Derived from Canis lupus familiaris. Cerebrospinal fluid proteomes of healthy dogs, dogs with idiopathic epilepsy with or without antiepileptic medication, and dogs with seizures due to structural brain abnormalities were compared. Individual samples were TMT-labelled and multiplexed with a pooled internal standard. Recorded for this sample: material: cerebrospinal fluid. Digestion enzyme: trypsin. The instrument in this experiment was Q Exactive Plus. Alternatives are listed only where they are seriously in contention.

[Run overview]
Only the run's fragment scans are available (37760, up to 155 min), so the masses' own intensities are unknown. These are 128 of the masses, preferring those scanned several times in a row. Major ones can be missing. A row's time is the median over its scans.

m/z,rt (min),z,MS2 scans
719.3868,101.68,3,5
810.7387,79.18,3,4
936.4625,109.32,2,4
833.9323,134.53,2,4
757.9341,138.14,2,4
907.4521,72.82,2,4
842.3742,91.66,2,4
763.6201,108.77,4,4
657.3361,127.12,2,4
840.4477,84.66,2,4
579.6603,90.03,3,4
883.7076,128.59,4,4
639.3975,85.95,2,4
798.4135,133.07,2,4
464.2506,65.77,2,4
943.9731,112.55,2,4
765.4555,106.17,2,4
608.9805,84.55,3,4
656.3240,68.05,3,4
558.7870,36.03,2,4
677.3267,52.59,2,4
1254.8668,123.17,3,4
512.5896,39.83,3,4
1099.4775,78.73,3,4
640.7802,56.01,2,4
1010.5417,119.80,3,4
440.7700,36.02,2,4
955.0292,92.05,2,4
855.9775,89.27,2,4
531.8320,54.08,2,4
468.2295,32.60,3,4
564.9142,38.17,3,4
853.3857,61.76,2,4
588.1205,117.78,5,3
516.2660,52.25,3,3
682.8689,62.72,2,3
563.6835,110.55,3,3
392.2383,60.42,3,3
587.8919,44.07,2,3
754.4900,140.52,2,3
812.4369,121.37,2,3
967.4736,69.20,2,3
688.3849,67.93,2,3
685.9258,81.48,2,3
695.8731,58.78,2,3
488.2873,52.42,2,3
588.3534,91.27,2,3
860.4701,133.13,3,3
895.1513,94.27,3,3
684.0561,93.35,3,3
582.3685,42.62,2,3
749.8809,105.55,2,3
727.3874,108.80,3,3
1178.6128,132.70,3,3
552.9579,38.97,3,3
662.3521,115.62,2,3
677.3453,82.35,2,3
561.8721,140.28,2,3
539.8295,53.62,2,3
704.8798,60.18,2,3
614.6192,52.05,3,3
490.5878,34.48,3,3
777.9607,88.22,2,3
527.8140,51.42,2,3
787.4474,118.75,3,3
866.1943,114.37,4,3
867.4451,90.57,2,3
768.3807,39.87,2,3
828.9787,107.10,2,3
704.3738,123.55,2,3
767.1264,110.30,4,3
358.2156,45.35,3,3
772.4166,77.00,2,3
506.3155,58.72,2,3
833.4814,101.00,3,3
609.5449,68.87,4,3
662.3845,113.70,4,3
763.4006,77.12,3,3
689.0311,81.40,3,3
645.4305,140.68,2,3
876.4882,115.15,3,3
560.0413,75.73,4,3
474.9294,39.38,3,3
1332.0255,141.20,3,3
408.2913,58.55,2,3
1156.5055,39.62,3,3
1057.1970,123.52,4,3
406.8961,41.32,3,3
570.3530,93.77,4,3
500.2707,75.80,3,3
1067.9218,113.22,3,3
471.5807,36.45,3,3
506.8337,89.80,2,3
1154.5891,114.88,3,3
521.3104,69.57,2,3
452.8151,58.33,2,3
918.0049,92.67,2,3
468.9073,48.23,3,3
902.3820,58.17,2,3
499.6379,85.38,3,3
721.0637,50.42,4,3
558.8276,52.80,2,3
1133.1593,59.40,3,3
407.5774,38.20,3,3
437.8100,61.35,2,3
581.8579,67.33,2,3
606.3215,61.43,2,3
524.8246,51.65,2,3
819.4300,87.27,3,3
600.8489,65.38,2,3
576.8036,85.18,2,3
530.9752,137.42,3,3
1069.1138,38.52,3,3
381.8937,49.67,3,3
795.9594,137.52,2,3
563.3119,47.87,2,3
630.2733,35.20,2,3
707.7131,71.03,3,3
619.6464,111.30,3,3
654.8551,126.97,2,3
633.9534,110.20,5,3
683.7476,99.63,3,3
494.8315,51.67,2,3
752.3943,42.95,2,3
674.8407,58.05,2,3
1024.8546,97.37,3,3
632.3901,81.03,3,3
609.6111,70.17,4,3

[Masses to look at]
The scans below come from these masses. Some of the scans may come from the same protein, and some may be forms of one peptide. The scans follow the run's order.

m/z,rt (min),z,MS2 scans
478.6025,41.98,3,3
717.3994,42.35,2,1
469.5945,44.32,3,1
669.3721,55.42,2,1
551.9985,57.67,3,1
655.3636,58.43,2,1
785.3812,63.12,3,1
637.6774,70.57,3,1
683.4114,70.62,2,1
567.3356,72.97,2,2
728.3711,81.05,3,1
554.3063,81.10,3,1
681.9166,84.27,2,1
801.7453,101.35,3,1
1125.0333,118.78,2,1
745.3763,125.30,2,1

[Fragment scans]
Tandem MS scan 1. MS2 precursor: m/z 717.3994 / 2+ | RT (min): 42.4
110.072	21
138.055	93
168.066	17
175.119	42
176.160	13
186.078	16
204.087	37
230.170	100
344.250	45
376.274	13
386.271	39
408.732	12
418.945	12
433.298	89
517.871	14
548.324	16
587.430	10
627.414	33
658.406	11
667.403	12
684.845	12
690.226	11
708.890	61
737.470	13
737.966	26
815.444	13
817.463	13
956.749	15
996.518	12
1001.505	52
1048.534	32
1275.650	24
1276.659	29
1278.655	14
Ion assignments: {"376.274": "y1", "433.298": "y2", "548.324": "y3", "1048.534": "y8", "386.271": "b1", "1001.505": "b7", "708.890": "parent-NH3(2+)", "230.170": "tag ion"}
Peptide matches:
* [+229.1629]-RPVC[+57.0215]GSN[+0.9840]GK[+229.1629]: firm
Protein: Follistatin-related protein 1 (FSTL1, A0A8C0RGH3)

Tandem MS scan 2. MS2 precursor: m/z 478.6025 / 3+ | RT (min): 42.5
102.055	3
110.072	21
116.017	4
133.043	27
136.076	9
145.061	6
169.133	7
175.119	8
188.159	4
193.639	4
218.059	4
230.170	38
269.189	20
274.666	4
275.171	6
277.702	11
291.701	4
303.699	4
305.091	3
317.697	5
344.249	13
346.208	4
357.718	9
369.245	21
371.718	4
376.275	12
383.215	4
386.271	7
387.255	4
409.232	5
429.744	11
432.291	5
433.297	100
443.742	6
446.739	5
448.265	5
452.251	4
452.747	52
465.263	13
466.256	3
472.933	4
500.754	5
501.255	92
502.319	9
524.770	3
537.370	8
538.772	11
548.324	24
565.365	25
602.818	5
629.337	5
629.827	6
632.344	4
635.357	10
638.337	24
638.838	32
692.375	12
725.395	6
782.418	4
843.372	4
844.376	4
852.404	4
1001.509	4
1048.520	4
The same neutral mass as scan 1, in a different charge state and at about the same time. The peaks in common include that scan's b1, b7, y1, y2, y3 and y8.
Ion assignments: {"376.275": "y1", "433.297": "y2", "548.324": "y3", "274.666": "y3(2+)", "635.357": "y4", "692.375": "y5", "852.404": "y6", "1048.520": "y8", "524.770": "y8(2+)", "386.271": "b1", "193.639": "b1(2+)", "291.701": "b3(2+)", "371.718": "b4(2+)", "443.742": "b6(2+)", "1001.509": "b7", "501.255": "b7(2+)", "565.365": "b3-NH3", "725.395": "b4-NH3", "782.418": "b5-NH3", "472.933": "parent-NH3(3+)", "145.061": "int GS", "218.059": "int C[+57.0215]G", "305.091": "int C[+57.0215]GS", "133.043": "immonium C(cam)", "230.170": "tag ion"}
Peptide matches:
* [+229.1629]-RPVC[+57.0215]GSN[+0.9840]GK[+229.1629]: firm
Protein: Follistatin-related protein 1 (FSTL1, A0A8C0RGH3)

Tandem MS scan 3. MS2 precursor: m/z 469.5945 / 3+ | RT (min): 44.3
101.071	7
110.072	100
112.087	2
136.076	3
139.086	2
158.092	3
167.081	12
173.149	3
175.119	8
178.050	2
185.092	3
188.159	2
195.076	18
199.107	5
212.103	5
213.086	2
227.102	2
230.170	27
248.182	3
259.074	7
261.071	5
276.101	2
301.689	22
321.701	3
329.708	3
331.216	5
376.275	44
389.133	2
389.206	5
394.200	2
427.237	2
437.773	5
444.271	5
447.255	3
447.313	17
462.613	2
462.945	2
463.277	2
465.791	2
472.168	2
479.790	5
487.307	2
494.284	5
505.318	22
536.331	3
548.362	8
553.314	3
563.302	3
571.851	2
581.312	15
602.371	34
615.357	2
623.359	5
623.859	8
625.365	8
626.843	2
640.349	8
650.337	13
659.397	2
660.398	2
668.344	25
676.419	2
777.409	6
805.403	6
Ion assignments: {"376.275": "y1", "505.318": "y2", "602.371": "y3", "301.689": "y3(2+)", "331.216": "b1", "494.284": "b2", "581.312": "b3", "668.344": "b4", "805.403": "b5", "487.307": "y2-H2O", "563.302": "b3-H2O", "650.337": "b4-H2O", "394.200": "b5-H2O(2+)", "553.314": "a3", "640.349": "a4", "777.409": "a5", "199.107": "int PE-CO", "227.102": "int PE", "110.072": "immonium H", "136.076": "immonium Y", "230.170": "tag ion"}
Peptide matches:
* [+229.1629]-TYSSHPEK[+229.1629]: firm
Protein: Ceruloplasmin (CP, A0A8C0S5L9)

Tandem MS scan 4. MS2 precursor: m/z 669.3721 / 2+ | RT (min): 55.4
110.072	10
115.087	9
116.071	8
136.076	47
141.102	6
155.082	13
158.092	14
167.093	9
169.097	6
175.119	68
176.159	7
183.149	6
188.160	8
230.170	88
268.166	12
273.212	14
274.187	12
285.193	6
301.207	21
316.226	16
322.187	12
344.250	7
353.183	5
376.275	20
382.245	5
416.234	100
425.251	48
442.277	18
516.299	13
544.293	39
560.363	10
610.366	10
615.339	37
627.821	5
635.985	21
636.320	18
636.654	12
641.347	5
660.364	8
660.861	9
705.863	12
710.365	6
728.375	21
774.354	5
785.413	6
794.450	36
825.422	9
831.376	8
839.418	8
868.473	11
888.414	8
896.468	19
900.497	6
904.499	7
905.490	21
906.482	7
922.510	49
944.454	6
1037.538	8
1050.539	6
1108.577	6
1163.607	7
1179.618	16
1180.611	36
Ion assignments: {"175.119": "y1", "442.277": "y4", "610.366": "y6", "794.450": "y8", "922.510": "y9", "1037.538": "y10", "301.207": "b1", "416.234": "b2", "544.293": "b3", "641.347": "b4", "728.375": "b5", "896.468": "b7", "1050.539": "b9", "158.092": "y1-NH3", "425.251": "y4-NH3", "904.499": "y9-H2O", "905.490": "y9-NH3", "710.365": "b5-H2O", "273.212": "a1", "516.299": "a3", "868.473": "a7", "660.364": "parent-H2O(2+)", "660.861": "parent-NH3(2+)", "141.102": "int PA-CO", "155.082": "int PG", "169.097": "int PA", "268.166": "int PGL", "353.183": "int PSPA", "230.170": "tag ion"}
Peptide matches:
* [+229.1629]-ADQPSPAPGLR: firm
Protein: Kringle domain-containing protein (PIK3IP1, A0A8C0NUU5)

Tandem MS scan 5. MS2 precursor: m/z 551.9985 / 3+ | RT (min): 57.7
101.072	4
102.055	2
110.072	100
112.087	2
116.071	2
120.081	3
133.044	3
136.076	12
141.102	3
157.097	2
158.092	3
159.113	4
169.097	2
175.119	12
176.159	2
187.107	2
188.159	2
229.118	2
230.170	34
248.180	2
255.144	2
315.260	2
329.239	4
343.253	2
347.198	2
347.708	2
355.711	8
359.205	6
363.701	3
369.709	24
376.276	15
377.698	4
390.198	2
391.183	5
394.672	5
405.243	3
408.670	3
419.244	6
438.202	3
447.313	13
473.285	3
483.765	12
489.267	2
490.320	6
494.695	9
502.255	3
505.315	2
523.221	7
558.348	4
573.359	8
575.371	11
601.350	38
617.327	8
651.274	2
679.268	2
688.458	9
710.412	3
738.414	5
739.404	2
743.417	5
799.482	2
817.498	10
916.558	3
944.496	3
Ion assignments: {"376.276": "y1", "447.313": "y2", "575.371": "y3", "688.458": "y4", "817.498": "y5", "916.558": "y6", "329.239": "b1", "601.350": "b4", "738.414": "b5", "369.709": "b5(2+)", "419.244": "b6(2+)", "483.765": "b7(2+)", "558.348": "y3-NH3", "799.482": "y5-H2O", "573.359": "a4", "710.412": "a5", "229.118": "int VE", "101.072": "immonium Q", "102.055": "immonium E", "110.072": "immonium H", "230.170": "tag ion"}
Peptide matches:
* [+229.1629]-VSGQHVEIQAK[+229.1629]: good
Protein: Repulsive guidance molecule BMP co-receptor a (RGMA, A0A8C0RCE0)

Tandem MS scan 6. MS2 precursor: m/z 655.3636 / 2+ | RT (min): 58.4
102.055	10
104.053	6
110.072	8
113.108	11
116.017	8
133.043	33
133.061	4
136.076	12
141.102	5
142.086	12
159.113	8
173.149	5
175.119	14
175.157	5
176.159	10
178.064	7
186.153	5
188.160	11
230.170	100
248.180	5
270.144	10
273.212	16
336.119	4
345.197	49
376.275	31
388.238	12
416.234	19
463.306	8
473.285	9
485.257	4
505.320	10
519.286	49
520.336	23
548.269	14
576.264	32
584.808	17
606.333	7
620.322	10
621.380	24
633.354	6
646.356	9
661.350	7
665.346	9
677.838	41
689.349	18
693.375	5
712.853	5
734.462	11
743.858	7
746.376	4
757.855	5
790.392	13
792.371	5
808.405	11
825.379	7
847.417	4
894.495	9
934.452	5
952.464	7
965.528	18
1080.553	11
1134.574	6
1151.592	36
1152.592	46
Ion assignments: {"376.275": "y1", "463.306": "y2", "621.380": "y4", "734.462": "y5", "894.495": "y6", "965.528": "y7", "345.197": "b1", "416.234": "b2", "576.264": "b3", "689.349": "b4", "790.392": "b5", "847.417": "b6", "934.452": "b7", "388.238": "a2", "548.269": "a3", "661.350": "a4", "646.356": "parent-H2O(2+)", "133.043": "immonium C(cam)", "230.170": "tag ion"}
Peptide matches:
* [+229.1629]-DAC[+57.0215]LTGSK[+229.1629]: firm
Protein: Follistatin-related protein 1 (FSTL1, A0A8C0RGH3)

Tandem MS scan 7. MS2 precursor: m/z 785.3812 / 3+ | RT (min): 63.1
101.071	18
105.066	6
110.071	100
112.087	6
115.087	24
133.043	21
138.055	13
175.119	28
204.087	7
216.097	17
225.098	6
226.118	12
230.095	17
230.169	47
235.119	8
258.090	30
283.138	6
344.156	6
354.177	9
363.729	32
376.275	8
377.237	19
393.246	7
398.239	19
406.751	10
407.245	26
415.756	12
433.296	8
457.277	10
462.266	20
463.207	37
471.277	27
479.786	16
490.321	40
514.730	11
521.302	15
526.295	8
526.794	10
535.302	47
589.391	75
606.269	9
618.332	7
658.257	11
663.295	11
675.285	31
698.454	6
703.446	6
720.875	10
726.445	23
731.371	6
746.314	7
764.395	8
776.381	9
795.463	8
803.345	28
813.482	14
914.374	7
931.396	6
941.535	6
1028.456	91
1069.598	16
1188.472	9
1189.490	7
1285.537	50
Ion assignments: {"175.119": "y1", "463.207": "y3", "675.285": "y5", "746.314": "y6", "803.345": "y7", "931.396": "y8", "1028.456": "y9", "514.730": "y9(2+)", "1188.472": "y10", "1285.537": "y11", "377.237": "b1", "490.321": "b2", "589.391": "b3", "726.445": "b4", "363.729": "b4(2+)", "813.482": "b5", "407.245": "b5(2+)", "941.535": "b6", "471.277": "b6(2+)", "1069.598": "b7", "535.302": "b7(2+)", "658.257": "y5-NH3", "914.374": "y8-NH3", "795.463": "b5-H2O", "398.239": "b5-H2O(2+)", "462.266": "b6-H2O(2+)", "526.295": "b7-H2O(2+)", "526.794": "b7-NH3(2+)", "698.454": "a4", "216.097": "int SQ", "225.098": "int HS", "226.118": "int QP", "230.095": "int PC[+57.0215]-CO", "258.090": "int PC[+57.0215]", "283.138": "int PQG", "344.156": "int SQQ", "354.177": "int QQP", "101.071": "immonium Q", "110.071": "immonium H", "112.087": "immonium R-NH3", "133.043": "immonium C(cam)", "230.169": "tag ion"}
Peptide matches:
* [+229.1629]-FLVHSQQPC[+57.0215]PQGAPDC[+57.0215]QR: firm
Protein: Multimerin 2 (MMRN2, A0A8C0LXN7)

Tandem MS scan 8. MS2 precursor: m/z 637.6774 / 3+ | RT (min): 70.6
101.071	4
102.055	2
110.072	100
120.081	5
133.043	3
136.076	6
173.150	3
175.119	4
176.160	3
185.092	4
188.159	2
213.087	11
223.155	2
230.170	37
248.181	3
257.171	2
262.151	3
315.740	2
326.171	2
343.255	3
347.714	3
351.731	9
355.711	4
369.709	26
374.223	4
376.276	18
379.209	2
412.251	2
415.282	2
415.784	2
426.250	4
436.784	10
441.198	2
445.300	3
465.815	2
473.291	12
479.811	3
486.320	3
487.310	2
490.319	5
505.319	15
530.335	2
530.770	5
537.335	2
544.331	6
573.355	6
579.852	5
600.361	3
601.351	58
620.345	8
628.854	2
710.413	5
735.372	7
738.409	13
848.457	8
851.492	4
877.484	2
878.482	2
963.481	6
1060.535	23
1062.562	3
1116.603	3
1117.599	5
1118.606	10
Ion assignments: {"376.276": "y1", "505.319": "y2", "620.345": "y3", "735.372": "y4", "848.457": "y5", "963.481": "y6", "1060.535": "y7", "530.770": "y7(2+)", "374.223": "b2", "473.291": "b3", "601.351": "b4", "738.409": "b5", "369.709": "b5(2+)", "851.492": "b6", "426.250": "b6(2+)", "487.310": "y2-H2O", "445.300": "a3", "573.355": "a4", "710.413": "a5", "185.092": "int PD-CO", "213.087": "int PD", "326.171": "int LPD", "379.209": "int QHL", "441.198": "int PDLD", "101.071": "immonium Q", "102.055": "immonium E", "110.072": "immonium H", "230.170": "tag ion"}
Peptide matches:
* [+229.1629]-GSVQHLPDLDDEK[+229.1629]: fair

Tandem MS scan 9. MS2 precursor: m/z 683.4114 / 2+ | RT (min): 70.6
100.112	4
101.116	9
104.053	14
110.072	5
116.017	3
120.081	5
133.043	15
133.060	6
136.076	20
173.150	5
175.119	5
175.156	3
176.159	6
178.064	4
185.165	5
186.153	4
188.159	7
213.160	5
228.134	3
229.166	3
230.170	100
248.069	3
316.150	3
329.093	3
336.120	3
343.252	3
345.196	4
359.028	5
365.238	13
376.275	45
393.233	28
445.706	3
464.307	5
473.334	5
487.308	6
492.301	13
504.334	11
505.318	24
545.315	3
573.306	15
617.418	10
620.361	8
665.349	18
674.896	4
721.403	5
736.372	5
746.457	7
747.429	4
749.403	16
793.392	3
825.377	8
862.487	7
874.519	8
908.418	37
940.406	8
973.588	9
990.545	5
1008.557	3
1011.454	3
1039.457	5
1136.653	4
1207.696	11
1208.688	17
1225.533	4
Ion assignments: {"376.275": "y1", "504.334": "y2", "617.418": "y3", "746.457": "y4", "874.519": "y5", "973.588": "y6", "393.233": "b1", "492.301": "b2", "620.361": "b3", "749.403": "b4", "862.487": "b5", "990.545": "b6", "487.308": "y2-NH3", "365.238": "a1", "464.307": "a2", "721.403": "a4", "674.896": "parent-NH3(2+)", "136.076": "immonium Y", "230.170": "tag ion"}
Peptide matches:
* [+229.1629]-YVQELQK[+229.1629]: firm
Protein: Follistatin-related protein 1 (FSTL1, A0A8C0RGH3)

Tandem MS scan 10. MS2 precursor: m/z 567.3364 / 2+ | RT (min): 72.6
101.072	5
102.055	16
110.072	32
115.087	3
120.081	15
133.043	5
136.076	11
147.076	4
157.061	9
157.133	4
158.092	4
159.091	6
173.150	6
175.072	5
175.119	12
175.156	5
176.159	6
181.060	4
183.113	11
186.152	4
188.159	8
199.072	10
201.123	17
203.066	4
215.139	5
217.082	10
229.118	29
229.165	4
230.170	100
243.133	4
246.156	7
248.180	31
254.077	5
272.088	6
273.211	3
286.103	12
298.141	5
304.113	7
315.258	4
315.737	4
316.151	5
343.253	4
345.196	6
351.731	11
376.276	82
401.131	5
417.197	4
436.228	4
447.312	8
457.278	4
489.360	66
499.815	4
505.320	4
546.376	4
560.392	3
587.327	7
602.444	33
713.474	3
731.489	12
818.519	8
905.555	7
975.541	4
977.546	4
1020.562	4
Ion assignments: {"376.276": "y1", "489.360": "y2", "602.444": "y3", "731.489": "y4", "818.519": "y5", "905.555": "y6", "229.118": "b2", "316.151": "b3", "713.474": "y4-H2O", "298.141": "b3-H2O", "201.123": "a2", "286.103": "int SSE-H2O", "304.113": "int SSE", "417.197": "int SSEL", "102.055": "immonium E", "230.170": "tag ion"}
Peptide matches:
* LDSSELLK[+229.1629]: firm
Protein: Follistatin-related protein 1 (FSTL1, A0A8C0RGH3)

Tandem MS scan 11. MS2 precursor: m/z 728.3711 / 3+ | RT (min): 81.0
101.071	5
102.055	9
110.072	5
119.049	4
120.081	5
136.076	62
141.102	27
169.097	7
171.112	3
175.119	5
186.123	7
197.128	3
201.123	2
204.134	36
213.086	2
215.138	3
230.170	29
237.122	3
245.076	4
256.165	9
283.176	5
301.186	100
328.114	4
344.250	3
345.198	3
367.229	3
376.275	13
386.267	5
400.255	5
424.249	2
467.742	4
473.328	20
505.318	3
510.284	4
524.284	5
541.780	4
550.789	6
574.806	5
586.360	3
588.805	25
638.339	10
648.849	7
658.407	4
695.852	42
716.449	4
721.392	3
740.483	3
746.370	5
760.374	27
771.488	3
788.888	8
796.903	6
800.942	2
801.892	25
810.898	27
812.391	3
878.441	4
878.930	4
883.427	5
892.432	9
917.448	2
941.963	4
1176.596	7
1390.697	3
Ion assignments: {"175.119": "y1", "367.229": "b1", "510.284": "b7(2+)", "574.806": "b8(2+)", "505.318": "b2-H2O", "101.071": "immonium Q", "110.072": "immonium H", "230.170": "tag ion"}
Peptide matches:
* [+229.1629]-HRGPADRQ[+0.9840]VQHHAC[+57.0215]QR: speculative
* [+229.1629]-RSSAGRQAPC[+57.0215]APSNPGGQR: speculative
Protein: Multimerin 2 (MMRN2, A0A8C0LXN7), if the peptide is right

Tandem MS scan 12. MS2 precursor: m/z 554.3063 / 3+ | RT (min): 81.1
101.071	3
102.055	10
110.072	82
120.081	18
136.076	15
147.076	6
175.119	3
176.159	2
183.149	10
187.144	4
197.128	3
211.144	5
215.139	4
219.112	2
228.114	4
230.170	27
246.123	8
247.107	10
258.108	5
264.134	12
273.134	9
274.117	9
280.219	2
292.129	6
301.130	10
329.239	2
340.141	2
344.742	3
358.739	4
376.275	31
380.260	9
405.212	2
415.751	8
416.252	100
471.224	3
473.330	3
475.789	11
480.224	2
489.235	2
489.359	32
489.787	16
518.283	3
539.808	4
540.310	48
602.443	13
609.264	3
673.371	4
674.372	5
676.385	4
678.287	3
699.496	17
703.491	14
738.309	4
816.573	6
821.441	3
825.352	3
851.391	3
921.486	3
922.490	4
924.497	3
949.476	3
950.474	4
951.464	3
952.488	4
Ion assignments: {"376.275": "y1", "489.359": "y2", "602.443": "y3", "699.496": "y4", "301.130": "b2", "678.287": "b5", "825.352": "b6", "273.134": "a2", "102.055": "immonium E", "110.072": "immonium H", "120.081": "immonium F", "136.076": "immonium Y", "230.170": "tag ion"}
Peptide matches:
* HYTEFFHPILK[+229.1629]: firm
Protein: Ceruloplasmin (CP, A0A8C0S5L9)

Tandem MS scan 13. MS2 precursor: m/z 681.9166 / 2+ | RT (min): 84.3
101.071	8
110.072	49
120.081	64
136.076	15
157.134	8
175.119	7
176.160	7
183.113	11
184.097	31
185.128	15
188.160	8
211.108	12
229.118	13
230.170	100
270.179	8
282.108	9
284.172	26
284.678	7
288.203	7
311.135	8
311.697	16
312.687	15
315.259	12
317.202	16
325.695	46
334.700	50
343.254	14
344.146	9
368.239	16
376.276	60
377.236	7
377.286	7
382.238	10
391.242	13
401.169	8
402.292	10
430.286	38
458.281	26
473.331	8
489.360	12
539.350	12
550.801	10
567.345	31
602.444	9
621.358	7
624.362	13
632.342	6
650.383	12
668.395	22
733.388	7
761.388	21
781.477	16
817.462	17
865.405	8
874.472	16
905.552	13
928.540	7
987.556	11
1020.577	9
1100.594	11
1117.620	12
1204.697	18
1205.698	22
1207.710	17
Against scan 10, the neutral mass is about 229.16 Da heavier. The peaks in common include scan 10's y1, y2, y3 and y6. Moved by the same mass: that scan's b2 to 458.281.
Ion assignments: {"376.276": "y1", "489.360": "y2", "602.444": "y3", "905.552": "y6", "1020.577": "y7", "343.254": "b1", "458.281": "b2", "632.342": "b4", "761.388": "b5", "874.472": "b6", "987.556": "b7", "315.259": "a1", "430.286": "a2", "733.388": "a5", "230.170": "tag ion"}
Peptide matches:
* [+229.1629]-LDSSELLK[+229.1629]: firm
Protein: Follistatin-related protein 1 (FSTL1, A0A8C0RGH3)

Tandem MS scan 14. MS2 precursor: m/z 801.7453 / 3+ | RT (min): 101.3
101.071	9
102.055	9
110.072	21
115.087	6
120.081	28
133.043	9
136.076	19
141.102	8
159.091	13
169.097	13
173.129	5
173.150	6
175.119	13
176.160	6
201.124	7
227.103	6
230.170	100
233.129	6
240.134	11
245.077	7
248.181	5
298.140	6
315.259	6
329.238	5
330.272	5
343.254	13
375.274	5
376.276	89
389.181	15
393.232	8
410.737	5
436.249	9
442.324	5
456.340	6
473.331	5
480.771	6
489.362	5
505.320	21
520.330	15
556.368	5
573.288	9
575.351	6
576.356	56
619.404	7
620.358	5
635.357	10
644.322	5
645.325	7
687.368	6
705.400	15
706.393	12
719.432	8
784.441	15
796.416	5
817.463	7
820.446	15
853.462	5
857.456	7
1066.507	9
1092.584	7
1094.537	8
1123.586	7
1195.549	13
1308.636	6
Ion assignments: {"376.276": "y1", "520.330": "y3", "635.357": "y4", "706.393": "y5", "853.462": "y6", "1092.584": "y9", "329.238": "b1", "620.358": "b3", "820.446": "b5", "1066.507": "b7", "1195.549": "b8", "1308.636": "b9", "240.134": "int PAA", "101.071": "immonium Q", "102.055": "immonium E", "120.081": "immonium F", "136.076": "immonium Y", "230.170": "tag ion"}
Peptide matches:
* [+229.1629]-VYQAEMDELPAAFADGSK[+229.1629] isolated at M+3: firm
Protein: Repulsive guidance molecule BMP co-receptor a (RGMA, A0A8C0RCE0)

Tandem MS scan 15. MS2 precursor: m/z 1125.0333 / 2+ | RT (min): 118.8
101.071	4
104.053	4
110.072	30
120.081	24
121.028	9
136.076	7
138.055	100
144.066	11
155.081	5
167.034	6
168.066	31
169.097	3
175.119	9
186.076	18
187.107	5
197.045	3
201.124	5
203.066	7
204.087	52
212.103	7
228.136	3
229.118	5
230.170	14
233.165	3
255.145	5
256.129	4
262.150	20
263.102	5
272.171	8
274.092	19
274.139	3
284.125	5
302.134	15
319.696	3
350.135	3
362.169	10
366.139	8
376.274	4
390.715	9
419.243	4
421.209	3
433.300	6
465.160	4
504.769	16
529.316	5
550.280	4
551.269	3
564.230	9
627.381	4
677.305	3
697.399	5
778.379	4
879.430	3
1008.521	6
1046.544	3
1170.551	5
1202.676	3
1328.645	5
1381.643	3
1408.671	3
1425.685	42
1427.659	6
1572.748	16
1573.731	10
Ion assignments: {"175.119": "y1", "272.171": "y2", "419.243": "y3", "550.280": "y4", "778.379": "y6", "879.430": "y7", "1170.551": "y9", "1328.645": "y11", "1425.685": "y12", "1572.748": "y13", "203.066": "b2", "302.134": "b3", "564.230": "b5", "677.305": "b6", "255.145": "y2-NH3", "1408.671": "y12-NH3", "284.125": "b3-H2O", "274.139": "a3", "256.129": "int PGT", "362.169": "int DVF", "101.071": "immonium Q", "104.053": "immonium M", "120.081": "immonium F", "136.076": "immonium Y"}
Peptide matches:
* SDVFDIFPGTYQTVEMFPR: firm
Protein: Ceruloplasmin (CP, A0A8C0S5L9)

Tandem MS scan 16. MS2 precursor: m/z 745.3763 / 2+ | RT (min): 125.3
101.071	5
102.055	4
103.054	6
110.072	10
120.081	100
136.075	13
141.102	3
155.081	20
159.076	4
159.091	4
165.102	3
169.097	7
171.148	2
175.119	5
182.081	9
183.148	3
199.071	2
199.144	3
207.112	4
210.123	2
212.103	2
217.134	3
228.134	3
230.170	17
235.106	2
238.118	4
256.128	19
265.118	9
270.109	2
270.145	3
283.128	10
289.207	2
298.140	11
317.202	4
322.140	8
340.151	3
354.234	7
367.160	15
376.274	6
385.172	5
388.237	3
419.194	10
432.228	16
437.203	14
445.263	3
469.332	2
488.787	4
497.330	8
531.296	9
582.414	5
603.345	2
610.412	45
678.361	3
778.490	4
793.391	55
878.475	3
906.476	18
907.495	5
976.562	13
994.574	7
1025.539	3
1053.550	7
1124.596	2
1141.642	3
Ion assignments: {"182.081": "y1", "283.128": "y2", "340.151": "y3", "437.203": "y4", "317.202": "b1", "432.228": "b2", "531.296": "b3", "678.361": "b4", "793.391": "b5", "906.476": "b6", "1053.550": "b7", "265.118": "y2-H2O", "322.140": "y3-H2O", "419.194": "y4-H2O", "289.207": "a1", "878.475": "a6", "155.081": "int PG", "159.076": "int GT", "238.118": "int PGT-H2O", "256.128": "int PGT", "120.081": "immonium F", "136.075": "immonium Y", "230.170": "tag ion"}
Peptide matches:
* [+229.1629]-SDVFDIFPGTY: firm
Protein: Ceruloplasmin (CP, A0A8C0S5L9)

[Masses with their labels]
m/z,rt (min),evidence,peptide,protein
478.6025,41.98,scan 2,[+229.1629]-RPVC[+57.0215]GSN[+0.9840]GK[+229.1629],FSTL1
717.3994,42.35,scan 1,[+229.1629]-RPVC[+57.0215]GSN[+0.9840]GK[+229.1629],FSTL1
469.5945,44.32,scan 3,[+229.1629]-TYSSHPEK[+229.1629],Ceruloplasmin (A0A8C0S5L9)
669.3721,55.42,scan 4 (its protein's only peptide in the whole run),[+229.1629]-ADQPSPAPGLR,PIK3IP1 (rests on one peptide)
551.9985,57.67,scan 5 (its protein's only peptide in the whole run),[+229.1629]-VSGQHVEIQAK[+229.1629],RGMA (rests on one peptide)
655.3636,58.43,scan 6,[+229.1629]-DAC[+57.0215]LTGSK[+229.1629],FSTL1
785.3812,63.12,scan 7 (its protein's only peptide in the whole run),[+229.1629]-FLVHSQQPC[+57.0215]PQGAPDC[+57.0215]QR,MMRN2 (rests on one peptide)
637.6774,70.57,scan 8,[+229.1629]-GSVQHLPDLDDEK[+229.1629] (uncertain),-
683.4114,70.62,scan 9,[+229.1629]-YVQELQK[+229.1629],FSTL1
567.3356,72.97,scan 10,LDSSELLK[+229.1629],FSTL1
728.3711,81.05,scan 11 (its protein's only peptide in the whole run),[+229.1629]-HRGPADRQ[+0.9840]VQHHAC[+57.0215]QR (only a guess),"MMRN2, if the peptide is right (rests on one peptide)"
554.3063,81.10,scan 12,HYTEFFHPILK[+229.1629],Ceruloplasmin (A0A8C0S5L9)
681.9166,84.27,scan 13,[+229.1629]-LDSSELLK[+229.1629],FSTL1
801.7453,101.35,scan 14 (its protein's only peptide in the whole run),[+229.1629]-VYQAEMDELPAAFADGSK[+229.1629] isolated at M+3,RGMA (rests on one peptide)
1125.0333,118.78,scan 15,SDVFDIFPGTYQTVEMFPR,Ceruloplasmin (A0A8C0S5L9)
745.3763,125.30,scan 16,[+229.1629]-SDVFDIFPGTY,Ceruloplasmin (A0A8C0S5L9)

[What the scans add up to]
- Scans 1, 2, 6, 9, 10 and 13: 4 peptides of Follistatin-related protein 1 (FSTL1, A0A8C0RGH3). These scans cover residues 302-310, 321-328, 402-409 and 525-531 of its 547 residues.
- Scans 3, 12, 15 and 16: 4 peptides of Ceruloplasmin (CP, A0A8C0S5L9). These scans cover residues 903-913, 937-944 and 1013-1031 of its 1094 residues.
- Scans 5 and 14: 2 peptides of Repulsive guidance molecule BMP co-receptor a (RGMA, A0A8C0RCE0). These scans cover residues 280-297 and 314-324 of its 487 residues.